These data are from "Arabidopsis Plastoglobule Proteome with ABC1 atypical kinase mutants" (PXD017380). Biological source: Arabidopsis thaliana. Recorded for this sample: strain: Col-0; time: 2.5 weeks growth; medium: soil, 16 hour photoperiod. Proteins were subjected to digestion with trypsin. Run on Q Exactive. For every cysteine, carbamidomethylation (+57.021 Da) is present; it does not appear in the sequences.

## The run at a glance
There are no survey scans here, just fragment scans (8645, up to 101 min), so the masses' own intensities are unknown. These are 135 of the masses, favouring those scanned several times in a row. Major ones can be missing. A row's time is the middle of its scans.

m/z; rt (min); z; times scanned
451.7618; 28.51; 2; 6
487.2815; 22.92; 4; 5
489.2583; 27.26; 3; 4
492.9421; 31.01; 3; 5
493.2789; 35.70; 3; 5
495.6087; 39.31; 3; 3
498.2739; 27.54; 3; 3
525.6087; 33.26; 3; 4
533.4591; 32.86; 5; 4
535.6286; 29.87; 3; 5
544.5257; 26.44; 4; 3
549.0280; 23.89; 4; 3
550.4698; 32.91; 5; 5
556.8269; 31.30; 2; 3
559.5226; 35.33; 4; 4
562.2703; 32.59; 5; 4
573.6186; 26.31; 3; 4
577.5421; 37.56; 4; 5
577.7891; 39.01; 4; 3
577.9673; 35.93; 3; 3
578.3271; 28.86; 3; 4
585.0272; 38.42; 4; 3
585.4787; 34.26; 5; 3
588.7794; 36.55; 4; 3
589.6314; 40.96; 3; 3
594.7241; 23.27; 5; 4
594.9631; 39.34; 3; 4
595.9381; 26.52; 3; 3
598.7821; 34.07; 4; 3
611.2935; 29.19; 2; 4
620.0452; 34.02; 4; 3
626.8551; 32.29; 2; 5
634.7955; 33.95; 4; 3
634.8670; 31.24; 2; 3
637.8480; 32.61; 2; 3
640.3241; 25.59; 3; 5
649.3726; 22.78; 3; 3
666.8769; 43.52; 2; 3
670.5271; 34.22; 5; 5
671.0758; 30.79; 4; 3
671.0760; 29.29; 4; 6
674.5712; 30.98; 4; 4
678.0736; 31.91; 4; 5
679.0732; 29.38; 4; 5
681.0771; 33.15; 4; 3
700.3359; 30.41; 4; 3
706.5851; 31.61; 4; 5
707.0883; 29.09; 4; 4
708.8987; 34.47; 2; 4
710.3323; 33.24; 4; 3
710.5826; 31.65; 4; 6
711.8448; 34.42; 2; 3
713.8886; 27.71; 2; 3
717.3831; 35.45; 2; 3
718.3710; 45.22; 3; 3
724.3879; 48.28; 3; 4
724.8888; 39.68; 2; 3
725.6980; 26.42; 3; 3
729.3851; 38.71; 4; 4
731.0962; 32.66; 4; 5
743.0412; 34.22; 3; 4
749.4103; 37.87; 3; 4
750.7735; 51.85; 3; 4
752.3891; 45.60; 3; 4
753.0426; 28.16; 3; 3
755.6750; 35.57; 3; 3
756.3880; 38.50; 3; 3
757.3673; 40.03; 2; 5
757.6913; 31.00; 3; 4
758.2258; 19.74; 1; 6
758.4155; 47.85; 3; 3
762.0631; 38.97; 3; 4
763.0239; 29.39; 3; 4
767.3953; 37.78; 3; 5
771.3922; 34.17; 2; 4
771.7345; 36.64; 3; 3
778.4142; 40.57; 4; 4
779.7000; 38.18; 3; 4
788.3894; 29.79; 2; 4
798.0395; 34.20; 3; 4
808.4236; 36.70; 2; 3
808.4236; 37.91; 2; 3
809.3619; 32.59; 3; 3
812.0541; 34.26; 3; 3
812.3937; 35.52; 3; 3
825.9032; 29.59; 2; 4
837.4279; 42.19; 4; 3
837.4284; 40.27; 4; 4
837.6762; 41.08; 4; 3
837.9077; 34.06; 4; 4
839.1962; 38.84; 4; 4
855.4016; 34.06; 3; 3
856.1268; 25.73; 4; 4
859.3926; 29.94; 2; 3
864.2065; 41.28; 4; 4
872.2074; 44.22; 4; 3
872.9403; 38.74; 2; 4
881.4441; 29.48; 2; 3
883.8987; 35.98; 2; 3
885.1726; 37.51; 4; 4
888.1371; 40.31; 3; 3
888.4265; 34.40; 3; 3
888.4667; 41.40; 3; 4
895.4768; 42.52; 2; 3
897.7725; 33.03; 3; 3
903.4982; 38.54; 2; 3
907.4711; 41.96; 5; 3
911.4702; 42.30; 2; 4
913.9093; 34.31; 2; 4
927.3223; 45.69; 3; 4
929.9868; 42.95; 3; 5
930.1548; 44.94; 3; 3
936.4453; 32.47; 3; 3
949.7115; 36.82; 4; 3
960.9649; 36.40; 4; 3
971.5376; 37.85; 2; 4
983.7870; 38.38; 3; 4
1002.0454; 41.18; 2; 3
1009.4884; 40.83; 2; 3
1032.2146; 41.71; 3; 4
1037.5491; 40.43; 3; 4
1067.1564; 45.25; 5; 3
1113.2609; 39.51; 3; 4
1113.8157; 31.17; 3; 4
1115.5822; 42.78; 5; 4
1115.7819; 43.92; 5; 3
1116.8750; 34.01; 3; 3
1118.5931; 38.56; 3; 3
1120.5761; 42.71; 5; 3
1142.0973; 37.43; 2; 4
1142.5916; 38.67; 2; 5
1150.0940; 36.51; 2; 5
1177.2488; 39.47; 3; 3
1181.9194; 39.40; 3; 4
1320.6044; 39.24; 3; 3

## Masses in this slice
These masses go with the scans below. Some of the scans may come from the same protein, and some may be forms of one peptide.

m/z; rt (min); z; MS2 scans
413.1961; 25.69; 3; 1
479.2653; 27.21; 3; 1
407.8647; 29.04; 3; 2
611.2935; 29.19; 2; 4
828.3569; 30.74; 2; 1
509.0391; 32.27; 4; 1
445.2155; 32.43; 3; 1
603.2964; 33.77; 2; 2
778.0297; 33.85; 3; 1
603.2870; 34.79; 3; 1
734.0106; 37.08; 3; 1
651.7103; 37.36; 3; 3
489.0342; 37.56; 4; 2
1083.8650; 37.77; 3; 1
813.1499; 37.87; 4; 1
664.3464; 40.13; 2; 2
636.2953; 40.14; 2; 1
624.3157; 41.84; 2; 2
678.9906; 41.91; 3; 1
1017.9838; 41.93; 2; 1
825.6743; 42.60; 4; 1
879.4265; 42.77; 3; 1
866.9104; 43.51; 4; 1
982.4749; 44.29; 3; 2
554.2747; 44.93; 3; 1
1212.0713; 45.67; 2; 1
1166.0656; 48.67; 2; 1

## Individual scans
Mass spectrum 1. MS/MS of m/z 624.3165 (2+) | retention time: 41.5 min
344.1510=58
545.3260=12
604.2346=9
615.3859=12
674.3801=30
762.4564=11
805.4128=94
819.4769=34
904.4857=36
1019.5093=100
Interpretation: DLDVMEELGVK (0.99)
Source protein: Myrosinase 2 (TGG2, Q9C5C2)
Fragment assignments: 545.3260 y5, 674.3801 y6, 805.4128 y7, 904.4857 y8, 1019.5093 y9, 344.1510 b3

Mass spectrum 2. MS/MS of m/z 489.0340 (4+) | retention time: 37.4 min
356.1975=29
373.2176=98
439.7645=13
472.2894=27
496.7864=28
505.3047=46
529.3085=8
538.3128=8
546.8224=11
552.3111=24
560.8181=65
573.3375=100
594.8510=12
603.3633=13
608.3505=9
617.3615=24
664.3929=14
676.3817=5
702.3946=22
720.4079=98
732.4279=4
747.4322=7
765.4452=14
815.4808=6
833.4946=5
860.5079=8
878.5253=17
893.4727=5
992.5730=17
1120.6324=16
Interpretation: VKHWITINQLFTVPTR (0.99)
Source protein: Myrosinase 2 (TGG2, Q9C5C2)
Fragment assignments: 373.2176 y3, 472.2894 y4, 573.3375 y5, 720.4079 y6, 833.4946 y7, 594.8510 y10 2+, 664.3929 b5, 765.4452 b6, 878.5253 b7, 439.7645 b7 2+, 992.5730 b8, 496.7864 b8 2+, 1120.6324 b9, 560.8181 b9 2+, 617.3615 b10 2+, 356.1975 y3-NH3, 702.3946 y6-H2O, 815.4808 y7-H2O, 747.4322 b6-H2O, 860.5079 b7-H2O, 552.3111 b9-NH3 2+, 608.3505 b10-H2O 2+

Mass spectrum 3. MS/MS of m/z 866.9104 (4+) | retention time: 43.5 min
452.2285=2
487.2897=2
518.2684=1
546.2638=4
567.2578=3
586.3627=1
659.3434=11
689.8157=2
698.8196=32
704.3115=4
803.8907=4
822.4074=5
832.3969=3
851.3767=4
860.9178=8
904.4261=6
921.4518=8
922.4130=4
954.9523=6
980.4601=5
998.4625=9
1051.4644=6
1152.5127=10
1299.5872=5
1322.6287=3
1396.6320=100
Interpretation: YGDPLIYVTENGFSTSGGPIPFTEAFHDYNR (0.99)
Source protein: Myrosinase 2 (TGG2, Q9C5C2)
Fragment assignments: 452.2285 y3, 567.2578 y4, 704.3115 y5, 851.3767 y6, 922.4130 y7, 1051.4644 y8, 1152.5127 y9, 1299.5872 y10, 1396.6320 y11, 698.8196 y11 2+, 803.8907 y13 2+, 832.3969 y14 2+, 860.9178 y15 2+, 904.4261 y16 2+, 954.9523 y17 2+, 998.4625 y18 2+, 546.2638 b5, 659.3434 b6, 822.4074 b7, 1322.6287 b12, 689.8157 y11-H2O 2+, 586.3627 int. PLIYV

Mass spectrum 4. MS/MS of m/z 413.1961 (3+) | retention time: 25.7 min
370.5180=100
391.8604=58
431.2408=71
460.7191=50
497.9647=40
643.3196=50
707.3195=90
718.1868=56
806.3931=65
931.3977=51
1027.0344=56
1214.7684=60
Interpretation: GM[+15.9949]LNVM[+15.9949]EHFK (0.90)
Source protein: Myrosinase 2 (TGG2, Q9C5C2)
Fragment assignments: 431.2408 y3, 707.3195 y5, 806.3931 y6, 460.7191 y7 2+, 643.3196 y5-CH4SO, 391.8604 prec-CH4SO 3+

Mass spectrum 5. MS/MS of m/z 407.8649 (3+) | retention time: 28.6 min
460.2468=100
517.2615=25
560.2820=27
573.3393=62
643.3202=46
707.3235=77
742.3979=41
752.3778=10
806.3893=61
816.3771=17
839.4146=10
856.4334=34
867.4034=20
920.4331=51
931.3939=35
Interpretation: GMLNVM[+15.9949]EHFK (0.99)
Source protein: Myrosinase 2 (TGG2, Q9C5C2)
Fragment assignments: 560.2820 y4, 707.3235 y5, 806.3893 y6, 920.4331 y7, 517.2615 y8 2+, 643.3202 y5-CH4SO, 856.4334 y7-CH4SO

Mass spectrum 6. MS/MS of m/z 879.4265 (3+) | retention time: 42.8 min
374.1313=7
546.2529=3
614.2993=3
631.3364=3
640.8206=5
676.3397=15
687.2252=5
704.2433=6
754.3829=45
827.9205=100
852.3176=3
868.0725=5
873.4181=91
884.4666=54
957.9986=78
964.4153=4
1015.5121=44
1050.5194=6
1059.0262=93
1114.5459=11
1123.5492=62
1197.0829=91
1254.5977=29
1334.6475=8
Interpretation: QDFESDFIFGVASSAYQIEGGRGR (0.90)
Source protein: Myrosinase 2 (TGG2, Q9C5C2)
Fragment assignments: 640.8206 y12 2+, 676.3397 y13 2+, 754.3829 y15 2+, 827.9205 y16 2+, 884.4666 y17 2+, 957.9986 y18 2+, 1015.5121 y19 2+, 1059.0262 y20 2+, 1123.5492 y21 2+, 1197.0829 y22 2+, 1254.5977 y23 2+, 614.2993 y6-NH3, 1334.6475 y13-NH3, 1050.5194 y20-NH3 2+, 1114.5459 y21-H2O 2+, 374.1313 b3-NH3, 964.4153 b8-H2O, 873.4181 prec-H2O 3+

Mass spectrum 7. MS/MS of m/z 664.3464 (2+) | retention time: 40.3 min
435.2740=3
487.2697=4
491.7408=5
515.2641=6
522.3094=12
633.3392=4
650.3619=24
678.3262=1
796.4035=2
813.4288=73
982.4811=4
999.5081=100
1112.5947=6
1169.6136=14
Interpretation: ASGLWYQSFLR (0.99)
Source protein: Myrosinase 2 (TGG2, Q9C5C2)
Fragment assignments: 435.2740 y3, 522.3094 y4, 650.3619 y5, 813.4288 y6, 999.5081 y7, 1112.5947 y8, 1169.6136 y9, 515.2641 b5, 678.3262 b6, 633.3392 y5-NH3, 796.4035 y6-NH3, 982.4811 y7-NH3, 491.7408 y7-NH3 2+, 487.2697 a5

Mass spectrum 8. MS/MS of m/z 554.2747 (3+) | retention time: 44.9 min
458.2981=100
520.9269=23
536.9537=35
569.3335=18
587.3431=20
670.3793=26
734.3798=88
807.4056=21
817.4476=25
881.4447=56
Interpretation: EFFLGWFM[+15.9949]EPLTK (0.90)
Source protein: Myrosinase 2 (TGG2, Q9C5C2) (or a close relative)
Fragment assignments: 458.2981 y4, 587.3431 y5, 734.3798 y6, 881.4447 y7, 569.3335 y5-H2O, 670.3793 y6-CH4SO, 817.4476 y7-CH4SO

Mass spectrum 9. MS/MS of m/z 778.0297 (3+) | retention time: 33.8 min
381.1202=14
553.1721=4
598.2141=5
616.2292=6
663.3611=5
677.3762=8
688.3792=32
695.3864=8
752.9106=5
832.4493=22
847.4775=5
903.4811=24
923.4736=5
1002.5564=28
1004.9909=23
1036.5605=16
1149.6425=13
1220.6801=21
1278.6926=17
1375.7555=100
Interpretation: CYGGDSSTEPYIVAHNQLLAH (0.99)
Source protein: Myrosinase 2 (TGG2, Q9C5C2)
Fragment assignments: 695.3864 y6, 832.4493 y7, 903.4811 y8, 1002.5564 y9, 1278.6926 y11, 1375.7555 y12, 688.3792 y12 2+, 752.9106 y13 2+, 1004.9909 y19 2+, 381.1202 b3, 553.1721 b5

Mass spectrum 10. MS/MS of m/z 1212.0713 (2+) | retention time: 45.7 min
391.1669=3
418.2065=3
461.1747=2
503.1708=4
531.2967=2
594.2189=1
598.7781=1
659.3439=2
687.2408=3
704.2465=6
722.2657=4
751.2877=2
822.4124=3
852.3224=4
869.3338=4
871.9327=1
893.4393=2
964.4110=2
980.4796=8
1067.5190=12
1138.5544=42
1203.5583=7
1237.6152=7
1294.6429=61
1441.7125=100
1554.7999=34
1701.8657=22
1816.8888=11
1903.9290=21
Interpretation: QDFESDFIFGVASSAYQIEGGR (0.99)
Source protein: Myrosinase 2 (TGG2, Q9C5C2)
Fragment assignments: 418.2065 y4, 531.2967 y5, 659.3439 y6, 822.4124 y7, 980.4796 y9, 1067.5190 y10, 1138.5544 y11, 1237.6152 y12, 1294.6429 y13, 1441.7125 y14, 1554.7999 y15, 1701.8657 y16, 1816.8888 y17, 1903.9290 y18, 391.1669 b3, 722.2657 b6, 869.3338 b7, 704.2465 b6-H2O, 964.4110 b8-H2O, 1203.5583 prec-NH3 2+

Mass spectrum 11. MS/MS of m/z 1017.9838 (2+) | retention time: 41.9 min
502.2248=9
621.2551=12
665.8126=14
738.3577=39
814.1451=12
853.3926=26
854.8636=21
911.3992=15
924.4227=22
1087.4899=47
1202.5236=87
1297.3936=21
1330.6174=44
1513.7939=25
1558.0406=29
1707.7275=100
Interpretation: TIIDDFKDYADLCFE[+14.0157]R (0.30); alternatively TIIDDFKDYADLCFER[+14.0157] (0.05); alternatively something unlisted (0.65)
The peaks do not settle the modification site.
Source protein: Myrosinase 2 (TGG2, Q9C5C2), if the peptide is right
Fragment assignments, assuming the first: 738.3577 y5, 853.3926 y6, 924.4227 y7, 1087.4899 y8, 1202.5236 y9, 1330.6174 y10, 665.8126 y10 2+, 1707.7275 y13

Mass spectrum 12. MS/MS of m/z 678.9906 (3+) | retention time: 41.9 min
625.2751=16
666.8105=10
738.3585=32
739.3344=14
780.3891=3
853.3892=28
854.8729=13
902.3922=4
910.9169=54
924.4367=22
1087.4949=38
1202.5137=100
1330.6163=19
Interpretation: TIIDDFKDYADLCFE[+14.0157]R (0.70); alternatively TIIDDFKDYADLCFER[+14.0157] (0.15)
The peaks do not settle the modification site.
Source protein: Myrosinase 2 (TGG2, Q9C5C2)
Fragment assignments, assuming the first: 625.2751 y4, 738.3585 y5, 853.3892 y6, 924.4367 y7, 1087.4949 y8, 1202.5137 y9, 1330.6163 y10, 739.3344 y11 2+, 910.9169 y14 2+, 902.3922 y14-NH3 2+

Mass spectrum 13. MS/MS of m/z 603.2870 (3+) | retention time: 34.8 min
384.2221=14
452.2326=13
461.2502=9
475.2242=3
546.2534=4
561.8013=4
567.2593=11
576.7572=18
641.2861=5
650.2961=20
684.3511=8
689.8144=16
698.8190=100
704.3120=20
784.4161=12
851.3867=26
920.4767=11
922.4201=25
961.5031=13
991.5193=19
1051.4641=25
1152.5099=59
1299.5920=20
Relative to scan 3, the neutral mass is about 1656.77 Da lighter. The peaks in common include scan 3's y4, y5, y6, y7, y8, y9, y10 and y11 2+.
Interpretation: SGGPIPFTEAFHDYNR (0.99)
Source protein: Myrosinase 2 (TGG2, Q9C5C2)
Fragment assignments: 452.2326 y3, 567.2593 y4, 704.3120 y5, 851.3867 y6, 922.4201 y7, 1051.4641 y8, 1152.5099 y9, 576.7572 y9 2+, 1299.5920 y10, 650.2961 y10 2+, 698.8190 y11 2+, 641.2861 y10-H2O 2+, 689.8144 y11-H2O 2+, 475.2242 int. PFTE

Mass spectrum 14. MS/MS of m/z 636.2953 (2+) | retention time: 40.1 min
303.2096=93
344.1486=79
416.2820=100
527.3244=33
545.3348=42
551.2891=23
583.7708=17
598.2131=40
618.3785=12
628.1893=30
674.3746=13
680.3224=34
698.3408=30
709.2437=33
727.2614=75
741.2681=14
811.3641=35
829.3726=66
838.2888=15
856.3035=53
Compared with scan 1, this peptide measures about 23.96 Da heavier. Recurring here: that scan's b3 and y5. Shifted by that mass: scan 1's y6 to 698.3408, y7 to 829.3726.
Interpretation: DLDVMEELGVK with an aluminium ion in place of three protons (+23.958 Da) (unlocalised) (0.90)
Source protein: Myrosinase 2 (TGG2, Q9C5C2)
Fragment assignments: 303.2096 y3, 545.3348 y5, 698.3408 y6, 829.3726 y7, 344.1486 b3, 727.2614 b6, 856.3035 b7, 527.3244 y5-H2O, 680.3224 y6-H2O, 811.3641 y7-H2O, 709.2437 b6-H2O, 838.2888 b7-H2O

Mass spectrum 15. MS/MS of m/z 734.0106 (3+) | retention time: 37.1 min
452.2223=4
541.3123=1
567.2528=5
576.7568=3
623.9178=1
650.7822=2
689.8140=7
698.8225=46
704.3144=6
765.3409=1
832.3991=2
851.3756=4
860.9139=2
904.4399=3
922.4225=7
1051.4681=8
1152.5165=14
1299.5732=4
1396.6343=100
Against scan 13, the neutral mass is about 392.17 Da heavier. The peaks in common include scan 13's y5, y6, y7, y8, y9, y9 2+, y10 and y11 2+.
Interpretation: GFSTSGGPIPFTEAFHDYNR (0.99)
Source protein: Myrosinase 2 (TGG2, Q9C5C2)
Fragment assignments: 452.2223 y3, 567.2528 y4, 704.3144 y5, 851.3756 y6, 922.4225 y7, 1051.4681 y8, 1152.5165 y9, 576.7568 y9 2+, 1299.5732 y10, 1396.6343 y11, 698.8225 y11 2+, 832.3991 y14 2+, 860.9139 y15 2+, 904.4399 y16 2+, 689.8140 y11-H2O 2+

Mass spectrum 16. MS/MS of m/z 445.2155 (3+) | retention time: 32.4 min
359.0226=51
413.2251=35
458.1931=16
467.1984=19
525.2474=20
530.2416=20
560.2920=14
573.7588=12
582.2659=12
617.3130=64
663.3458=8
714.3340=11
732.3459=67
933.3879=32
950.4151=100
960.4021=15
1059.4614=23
Interpretation: GLNVW[+31.9898]DGFTHR (0.90)
Source protein: Myrosinase 2 (TGG2, Q9C5C2) (or a close relative)
Fragment assignments: 413.2251 y3, 560.2920 y4, 617.3130 y5, 732.3459 y6, 950.4151 y7, 525.2474 y8 2+, 582.2659 y9 2+, 714.3340 y6-H2O, 933.3879 y7-NH3, 467.1984 y7-NH3 2+, 573.7588 y9-NH3 2+

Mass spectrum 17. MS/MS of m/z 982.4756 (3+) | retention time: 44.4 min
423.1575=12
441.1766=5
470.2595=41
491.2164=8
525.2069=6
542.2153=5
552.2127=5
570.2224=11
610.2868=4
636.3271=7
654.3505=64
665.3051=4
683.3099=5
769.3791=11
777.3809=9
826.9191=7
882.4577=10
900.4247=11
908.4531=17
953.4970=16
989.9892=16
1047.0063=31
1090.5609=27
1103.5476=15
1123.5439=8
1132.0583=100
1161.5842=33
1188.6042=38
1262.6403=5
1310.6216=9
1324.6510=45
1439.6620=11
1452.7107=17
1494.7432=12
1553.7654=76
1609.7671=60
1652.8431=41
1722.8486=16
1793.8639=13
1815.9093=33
Interpretation: GSYDFLGLNYYVTQYAHALDPSPPEK (0.99)
Source protein: Myrosinase 2 (TGG2, Q9C5C2)
Fragment assignments: 470.2595 y4, 654.3505 y6, 769.3791 y7, 882.4577 y8, 953.4970 y9, 1090.5609 y10, 1161.5842 y11, 1324.6510 y12, 1452.7107 y13, 1553.7654 y14, 777.3809 y14 2+, 1652.8431 y15, 826.9191 y15 2+, 1815.9093 y16, 908.4531 y16 2+, 989.9892 y17 2+, 1047.0063 y18 2+, 1103.5476 y19 2+, 1132.0583 y20 2+, 1188.6042 y21 2+, 423.1575 b4, 570.2224 b5, 683.3099 b6, 636.3271 y6-H2O, 1123.5439 y20-NH3 2+, 1310.6216 y23-H2O 2+, 552.2127 b5-H2O, 665.3051 b6-H2O, 441.1766 int. NYY

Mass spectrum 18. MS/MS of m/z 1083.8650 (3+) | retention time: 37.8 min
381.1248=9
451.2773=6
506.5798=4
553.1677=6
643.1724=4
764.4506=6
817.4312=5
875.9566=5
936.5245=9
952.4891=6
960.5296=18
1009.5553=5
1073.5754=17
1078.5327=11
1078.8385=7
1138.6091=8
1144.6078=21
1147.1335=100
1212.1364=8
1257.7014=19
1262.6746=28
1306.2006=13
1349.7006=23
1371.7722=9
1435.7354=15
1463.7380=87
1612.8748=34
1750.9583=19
Compared with scan 9, the neutral mass is about 917.51 Da heavier. Shared peaks include scan 9's b3 and b5. Moved by the same mass, divided by the ion's charge: that scan's y6 to 1612.8748 (y14 here), y12 2+ to 1147.1335 (y20 2+ here), y19 2+ to 1463.7380 (y27 2+ here).
Interpretation: CYGGDSSTEPYIVAHNQLLAHATVVDLYR (0.90)
Source protein: Myrosinase 2 (TGG2, Q9C5C2)
Fragment assignments: 936.5245 y8, 1073.5754 y9, 1144.6078 y10, 1257.7014 y11, 1612.8748 y14, 960.5296 y17 2+, 1147.1335 y20 2+, 1463.7380 y27 2+, 381.1248 b3, 553.1677 b5, 1138.6091 y20-NH3 2+

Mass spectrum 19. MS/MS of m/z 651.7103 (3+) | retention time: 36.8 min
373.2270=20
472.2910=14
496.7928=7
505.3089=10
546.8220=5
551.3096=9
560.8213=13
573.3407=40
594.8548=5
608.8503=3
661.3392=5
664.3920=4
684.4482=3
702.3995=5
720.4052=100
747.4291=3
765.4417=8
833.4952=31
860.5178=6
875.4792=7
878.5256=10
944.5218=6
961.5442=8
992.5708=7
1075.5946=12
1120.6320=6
The same neutral mass as scan 2, in a different charge state. Shared peaks include scan 2's b8, b8 2+, b9, b9 2+, y4, y5, y6 and y7.
Interpretation: VKHWITINQLFTVPTR (0.99)
Source protein: Myrosinase 2 (TGG2, Q9C5C2)
Fragment assignments: 472.2910 y4, 573.3407 y5, 720.4052 y6, 833.4952 y7, 961.5442 y8, 1075.5946 y9, 551.3096 b4, 664.3920 b5, 765.4417 b6, 878.5256 b7, 992.5708 b8, 496.7928 b8 2+, 1120.6320 b9, 560.8213 b9 2+, 702.3995 y6-H2O, 944.5218 y8-NH3, 747.4291 b6-H2O, 860.5178 b7-H2O, 608.8503 b10-NH3 2+

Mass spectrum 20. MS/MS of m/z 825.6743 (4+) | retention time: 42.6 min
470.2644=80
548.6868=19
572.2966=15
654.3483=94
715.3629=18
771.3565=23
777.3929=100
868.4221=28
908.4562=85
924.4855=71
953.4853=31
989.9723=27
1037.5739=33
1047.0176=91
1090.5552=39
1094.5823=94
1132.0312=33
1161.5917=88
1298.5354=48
Compared with scan 17, this peptide measures about 354.26 Da heavier. Recurring here: scan 17's y6, y9, y10, y11, y14 2+, y16 2+, y17 2+ and y18 2+. Moved by the same mass: scan 17's b5 to 924.4855 (b8 here), b6 to 1037.5739 (b9 here).
Interpretation: LLKGSYDFLGLNYYVTQYAHALDPSPPEK (0.90)
Source protein: Myrosinase 2 (TGG2, Q9C5C2)
Fragment assignments: 470.2644 y4, 654.3483 y6, 953.4853 y9, 1090.5552 y10, 1161.5917 y11, 777.3929 y14 2+, 908.4562 y16 2+, 989.9723 y17 2+, 1047.0176 y18 2+, 924.4855 b8, 1037.5739 b9, 1094.5823 b10, 572.2966 y11-H2O 2+

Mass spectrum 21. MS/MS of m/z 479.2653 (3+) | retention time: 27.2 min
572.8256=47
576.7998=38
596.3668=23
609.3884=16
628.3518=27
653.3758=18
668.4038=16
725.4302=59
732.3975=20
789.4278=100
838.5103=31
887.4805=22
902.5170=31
Interpretation: YQGGKIGPVM[+15.9949]ITR (0.90)
Source protein: Myrosinase 2 (TGG2, Q9C5C2)
Fragment assignments: 732.3975 y6, 789.4278 y7, 902.5170 y8, 572.8256 y11 2+, 725.4302 y7-CH4SO, 838.5103 y8-CH4SO, 628.3518 y12-NH3 2+

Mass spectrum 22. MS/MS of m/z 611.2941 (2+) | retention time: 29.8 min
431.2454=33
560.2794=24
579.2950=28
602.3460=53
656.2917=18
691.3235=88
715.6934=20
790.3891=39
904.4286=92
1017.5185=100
Against scan 4, the neutral mass is about 15.99 Da lighter. Shared peaks include scan 4's y3. Moved by the same mass: that scan's y5 to 691.3235, y6 to 790.3891.
Interpretation: GM[+15.9949]LNVMEHFK (0.99)
Source protein: Myrosinase 2 (TGG2, Q9C5C2)
Fragment assignments: 431.2454 y3, 560.2794 y4, 691.3235 y5, 790.3891 y6, 904.4286 y7, 1017.5185 y8, 579.2950 prec-CH4SO 2+

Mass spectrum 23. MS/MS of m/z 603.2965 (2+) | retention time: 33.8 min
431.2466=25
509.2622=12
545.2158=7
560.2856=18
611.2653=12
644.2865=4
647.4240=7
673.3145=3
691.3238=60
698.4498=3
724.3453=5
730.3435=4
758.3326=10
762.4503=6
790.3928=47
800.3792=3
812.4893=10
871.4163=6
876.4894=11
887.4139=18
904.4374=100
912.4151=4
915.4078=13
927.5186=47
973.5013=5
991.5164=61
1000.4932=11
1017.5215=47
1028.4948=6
Relative to scan 5, the neutral mass is about 15.99 Da lighter. Shared peaks include that scan's y4. Moved by the same mass, divided by the ion's charge: that scan's y5 to 691.3238, y6 to 790.3928, y7 to 904.4374, y8 2+ to 509.2622.
Interpretation: GMLNVMEHFK (0.99)
Source protein: Myrosinase 2 (TGG2, Q9C5C2)
Fragment assignments: 431.2466 y3, 560.2856 y4, 691.3238 y5, 790.3928 y6, 904.4374 y7, 1017.5215 y8, 509.2622 y8 2+, 912.4151 b8, 673.3145 y5-H2O, 887.4139 y7-NH3, 1000.4932 y8-NH3, 758.3326 b7-NH3, 545.2158 int. MEHF

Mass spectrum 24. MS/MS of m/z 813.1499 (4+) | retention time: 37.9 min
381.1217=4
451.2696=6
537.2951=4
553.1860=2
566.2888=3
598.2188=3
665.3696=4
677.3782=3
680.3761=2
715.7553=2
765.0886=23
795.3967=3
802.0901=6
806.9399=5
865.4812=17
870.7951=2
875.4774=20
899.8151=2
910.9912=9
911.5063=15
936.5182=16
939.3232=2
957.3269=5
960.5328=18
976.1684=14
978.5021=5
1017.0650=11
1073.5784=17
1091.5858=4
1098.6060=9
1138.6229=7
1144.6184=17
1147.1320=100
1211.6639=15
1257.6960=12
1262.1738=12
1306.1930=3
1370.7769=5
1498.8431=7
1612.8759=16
Same neutral mass as scan 18, at another charge and at about the same time. Shared peaks include that scan's b3, y8, y9, y10, y11, y14, y17 2+ and y20 2+.
Interpretation: CYGGDSSTEPYIVAHNQLLAHATVVDLYR (0.99)
Source protein: Myrosinase 2 (TGG2, Q9C5C2)
Fragment assignments: 451.2696 y3, 566.2888 y4, 665.3696 y5, 865.4812 y7, 936.5182 y8, 1073.5784 y9, 537.2951 y9 2+, 1144.6184 y10, 1257.6960 y11, 1370.7769 y12, 1498.8431 y13, 1612.8759 y14, 806.9399 y14 2+, 875.4774 y15 2+, 910.9912 y16 2+, 960.5328 y17 2+, 1017.0650 y18 2+, 1098.6060 y19 2+, 1147.1320 y20 2+, 765.0886 y20 3+, 1211.6639 y21 2+, 1262.1738 y22 2+, 870.7951 y23 3+, 899.8151 y24 3+, 976.1684 y27 3+, 381.1217 b3, 957.3269 b9, 677.3782 y12-NH3 2+, 1138.6229 y20-NH3 2+, 939.3232 b9-H2O

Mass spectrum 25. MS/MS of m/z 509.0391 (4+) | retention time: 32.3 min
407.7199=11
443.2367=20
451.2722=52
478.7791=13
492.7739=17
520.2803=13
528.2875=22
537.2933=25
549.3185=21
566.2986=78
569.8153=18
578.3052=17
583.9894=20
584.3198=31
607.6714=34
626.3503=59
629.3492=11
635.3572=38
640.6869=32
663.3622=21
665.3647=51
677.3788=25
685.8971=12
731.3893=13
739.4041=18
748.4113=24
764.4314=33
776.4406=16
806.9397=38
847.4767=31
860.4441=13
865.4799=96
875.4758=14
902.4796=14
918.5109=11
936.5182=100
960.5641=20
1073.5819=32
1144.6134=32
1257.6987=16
Compared with scan 24, the neutral mass is about 1216.44 Da lighter. The peaks in common include that scan's y7, y8, y9, y9 2+, y10, y11, y14 2+ and y15 2+.
Interpretation: IVAHNQLLAHATVVDLYR (0.99)
Source protein: Myrosinase 2 (TGG2, Q9C5C2)
Fragment assignments: 451.2722 y3, 566.2986 y4, 665.3647 y5, 764.4314 y6, 865.4799 y7, 936.5182 y8, 1073.5819 y9, 537.2933 y9 2+, 1144.6134 y10, 1257.6987 y11, 629.3492 y11 2+, 685.8971 y12 2+, 806.9397 y14 2+, 875.4758 y15 2+, 583.9894 y15 3+, 607.6714 y16 3+, 640.6869 y17 3+, 663.3622 b6, 776.4406 b7, 960.5641 b9, 549.3185 b10 2+, 635.3572 b12 2+, 528.2875 b15 3+, 847.4767 y7-H2O, 918.5109 y8-H2O, 677.3788 y12-NH3 2+, 902.4796 y16-NH3 2+, 626.3503 b12-H2O 2+, 584.3198 y15 3+ iso1

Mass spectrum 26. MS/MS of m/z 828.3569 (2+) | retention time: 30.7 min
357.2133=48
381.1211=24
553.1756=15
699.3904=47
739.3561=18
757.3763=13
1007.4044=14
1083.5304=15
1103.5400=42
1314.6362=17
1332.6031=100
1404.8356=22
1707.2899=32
Relative to scan 9, the neutral mass is about 676.37 Da lighter. Recurring here: scan 9's b3 and b5. Moved by the same mass: scan 9's y12 to 699.3904 (y6 here).
Interpretation: CYGGDSSTEPYIVAH (0.90)
Source protein: Myrosinase 2 (TGG2, Q9C5C2)
Fragment assignments: 699.3904 y6, 1103.5400 y10, 1332.6031 y13, 381.1211 b3, 553.1756 b5

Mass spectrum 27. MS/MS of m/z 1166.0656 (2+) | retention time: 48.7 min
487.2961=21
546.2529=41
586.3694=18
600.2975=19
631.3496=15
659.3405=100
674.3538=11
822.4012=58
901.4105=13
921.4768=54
Compared with scan 3, this peptide measures about 1133.50 Da lighter. The peaks in common include that scan's b5, b6 and b7.
Interpretation: YGDPLIYVTENGFSTSGGPIPF (0.60); alternatively something unlisted (0.40)
Source protein: Myrosinase 2 (TGG2, Q9C5C2), if the peptide is right
Fragment assignments: 674.3538 y7, 546.2529 b5, 659.3405 b6, 822.4012 b7, 921.4768 b8, 631.3496 a6

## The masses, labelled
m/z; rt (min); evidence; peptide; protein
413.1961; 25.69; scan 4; GM[+15.9949]LNVM[+15.9949]EHFK; TGG2
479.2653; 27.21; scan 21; YQGGKIGPVM[+15.9949]ITR; TGG2
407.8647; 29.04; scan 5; GMLNVM[+15.9949]EHFK; TGG2
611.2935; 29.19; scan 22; GM[+15.9949]LNVMEHFK; TGG2
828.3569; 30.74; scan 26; CYGGDSSTEPYIVAH; TGG2
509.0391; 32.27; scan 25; IVAHNQLLAHATVVDLYR; TGG2
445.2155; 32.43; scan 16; GLNVW[+31.9898]DGFTHR; TGG2 (or a close relative)
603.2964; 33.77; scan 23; GMLNVMEHFK; TGG2
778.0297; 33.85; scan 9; CYGGDSSTEPYIVAHNQLLAH; TGG2
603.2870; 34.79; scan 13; SGGPIPFTEAFHDYNR; TGG2
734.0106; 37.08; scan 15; GFSTSGGPIPFTEAFHDYNR; TGG2
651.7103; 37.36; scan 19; VKHWITINQLFTVPTR; TGG2
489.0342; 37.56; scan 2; VKHWITINQLFTVPTR; TGG2
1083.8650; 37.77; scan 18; CYGGDSSTEPYIVAHNQLLAHATVVDLYR; TGG2
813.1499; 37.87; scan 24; CYGGDSSTEPYIVAHNQLLAHATVVDLYR; TGG2
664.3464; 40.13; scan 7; ASGLWYQSFLR; TGG2
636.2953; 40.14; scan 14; DLDVMEELGVK and an aluminium ion in place of three protons (+23.958 Da), position not fixed by the fragments; TGG2
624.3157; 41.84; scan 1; DLDVMEELGVK; TGG2
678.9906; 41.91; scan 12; TIIDDFKDYADLCFE[+14.0157]R (site uncertain); TGG2
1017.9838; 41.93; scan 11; TIIDDFKDYADLCFE[+14.0157]R (only a guess); TGG2, if the peptide is right
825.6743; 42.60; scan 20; LLKGSYDFLGLNYYVTQYAHALDPSPPEK; TGG2
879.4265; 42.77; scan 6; QDFESDFIFGVASSAYQIEGGRGR; TGG2
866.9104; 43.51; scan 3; YGDPLIYVTENGFSTSGGPIPFTEAFHDYNR; TGG2
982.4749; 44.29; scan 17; GSYDFLGLNYYVTQYAHALDPSPPEK; TGG2
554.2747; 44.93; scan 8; EFFLGWFM[+15.9949]EPLTK; TGG2 (or a close relative)
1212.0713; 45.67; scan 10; QDFESDFIFGVASSAYQIEGGR; TGG2
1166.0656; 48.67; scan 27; YGDPLIYVTENGFSTSGGPIPF (uncertain); TGG2, if the peptide is right

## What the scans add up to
- Scans 1, 2, 3, 4, 5, 6, 7, 8, 9, 10, 12, 13, 14, 15, 16, 17, 18, 19, 20, 21, 22, 23, 24, 25 and 26: 19 peptides of Myrosinase 2 (TGG2, Q9C5C2). These scans cover residues 53-87, 112-122, 189-204, 209-224, 244-272, 277-289, 309-321, 346-374, 409-418, 421-451 and 513-523 of its 547 residues. 2 of the peptides could also come from a close relative. Scans 11 and 27 may belong here too.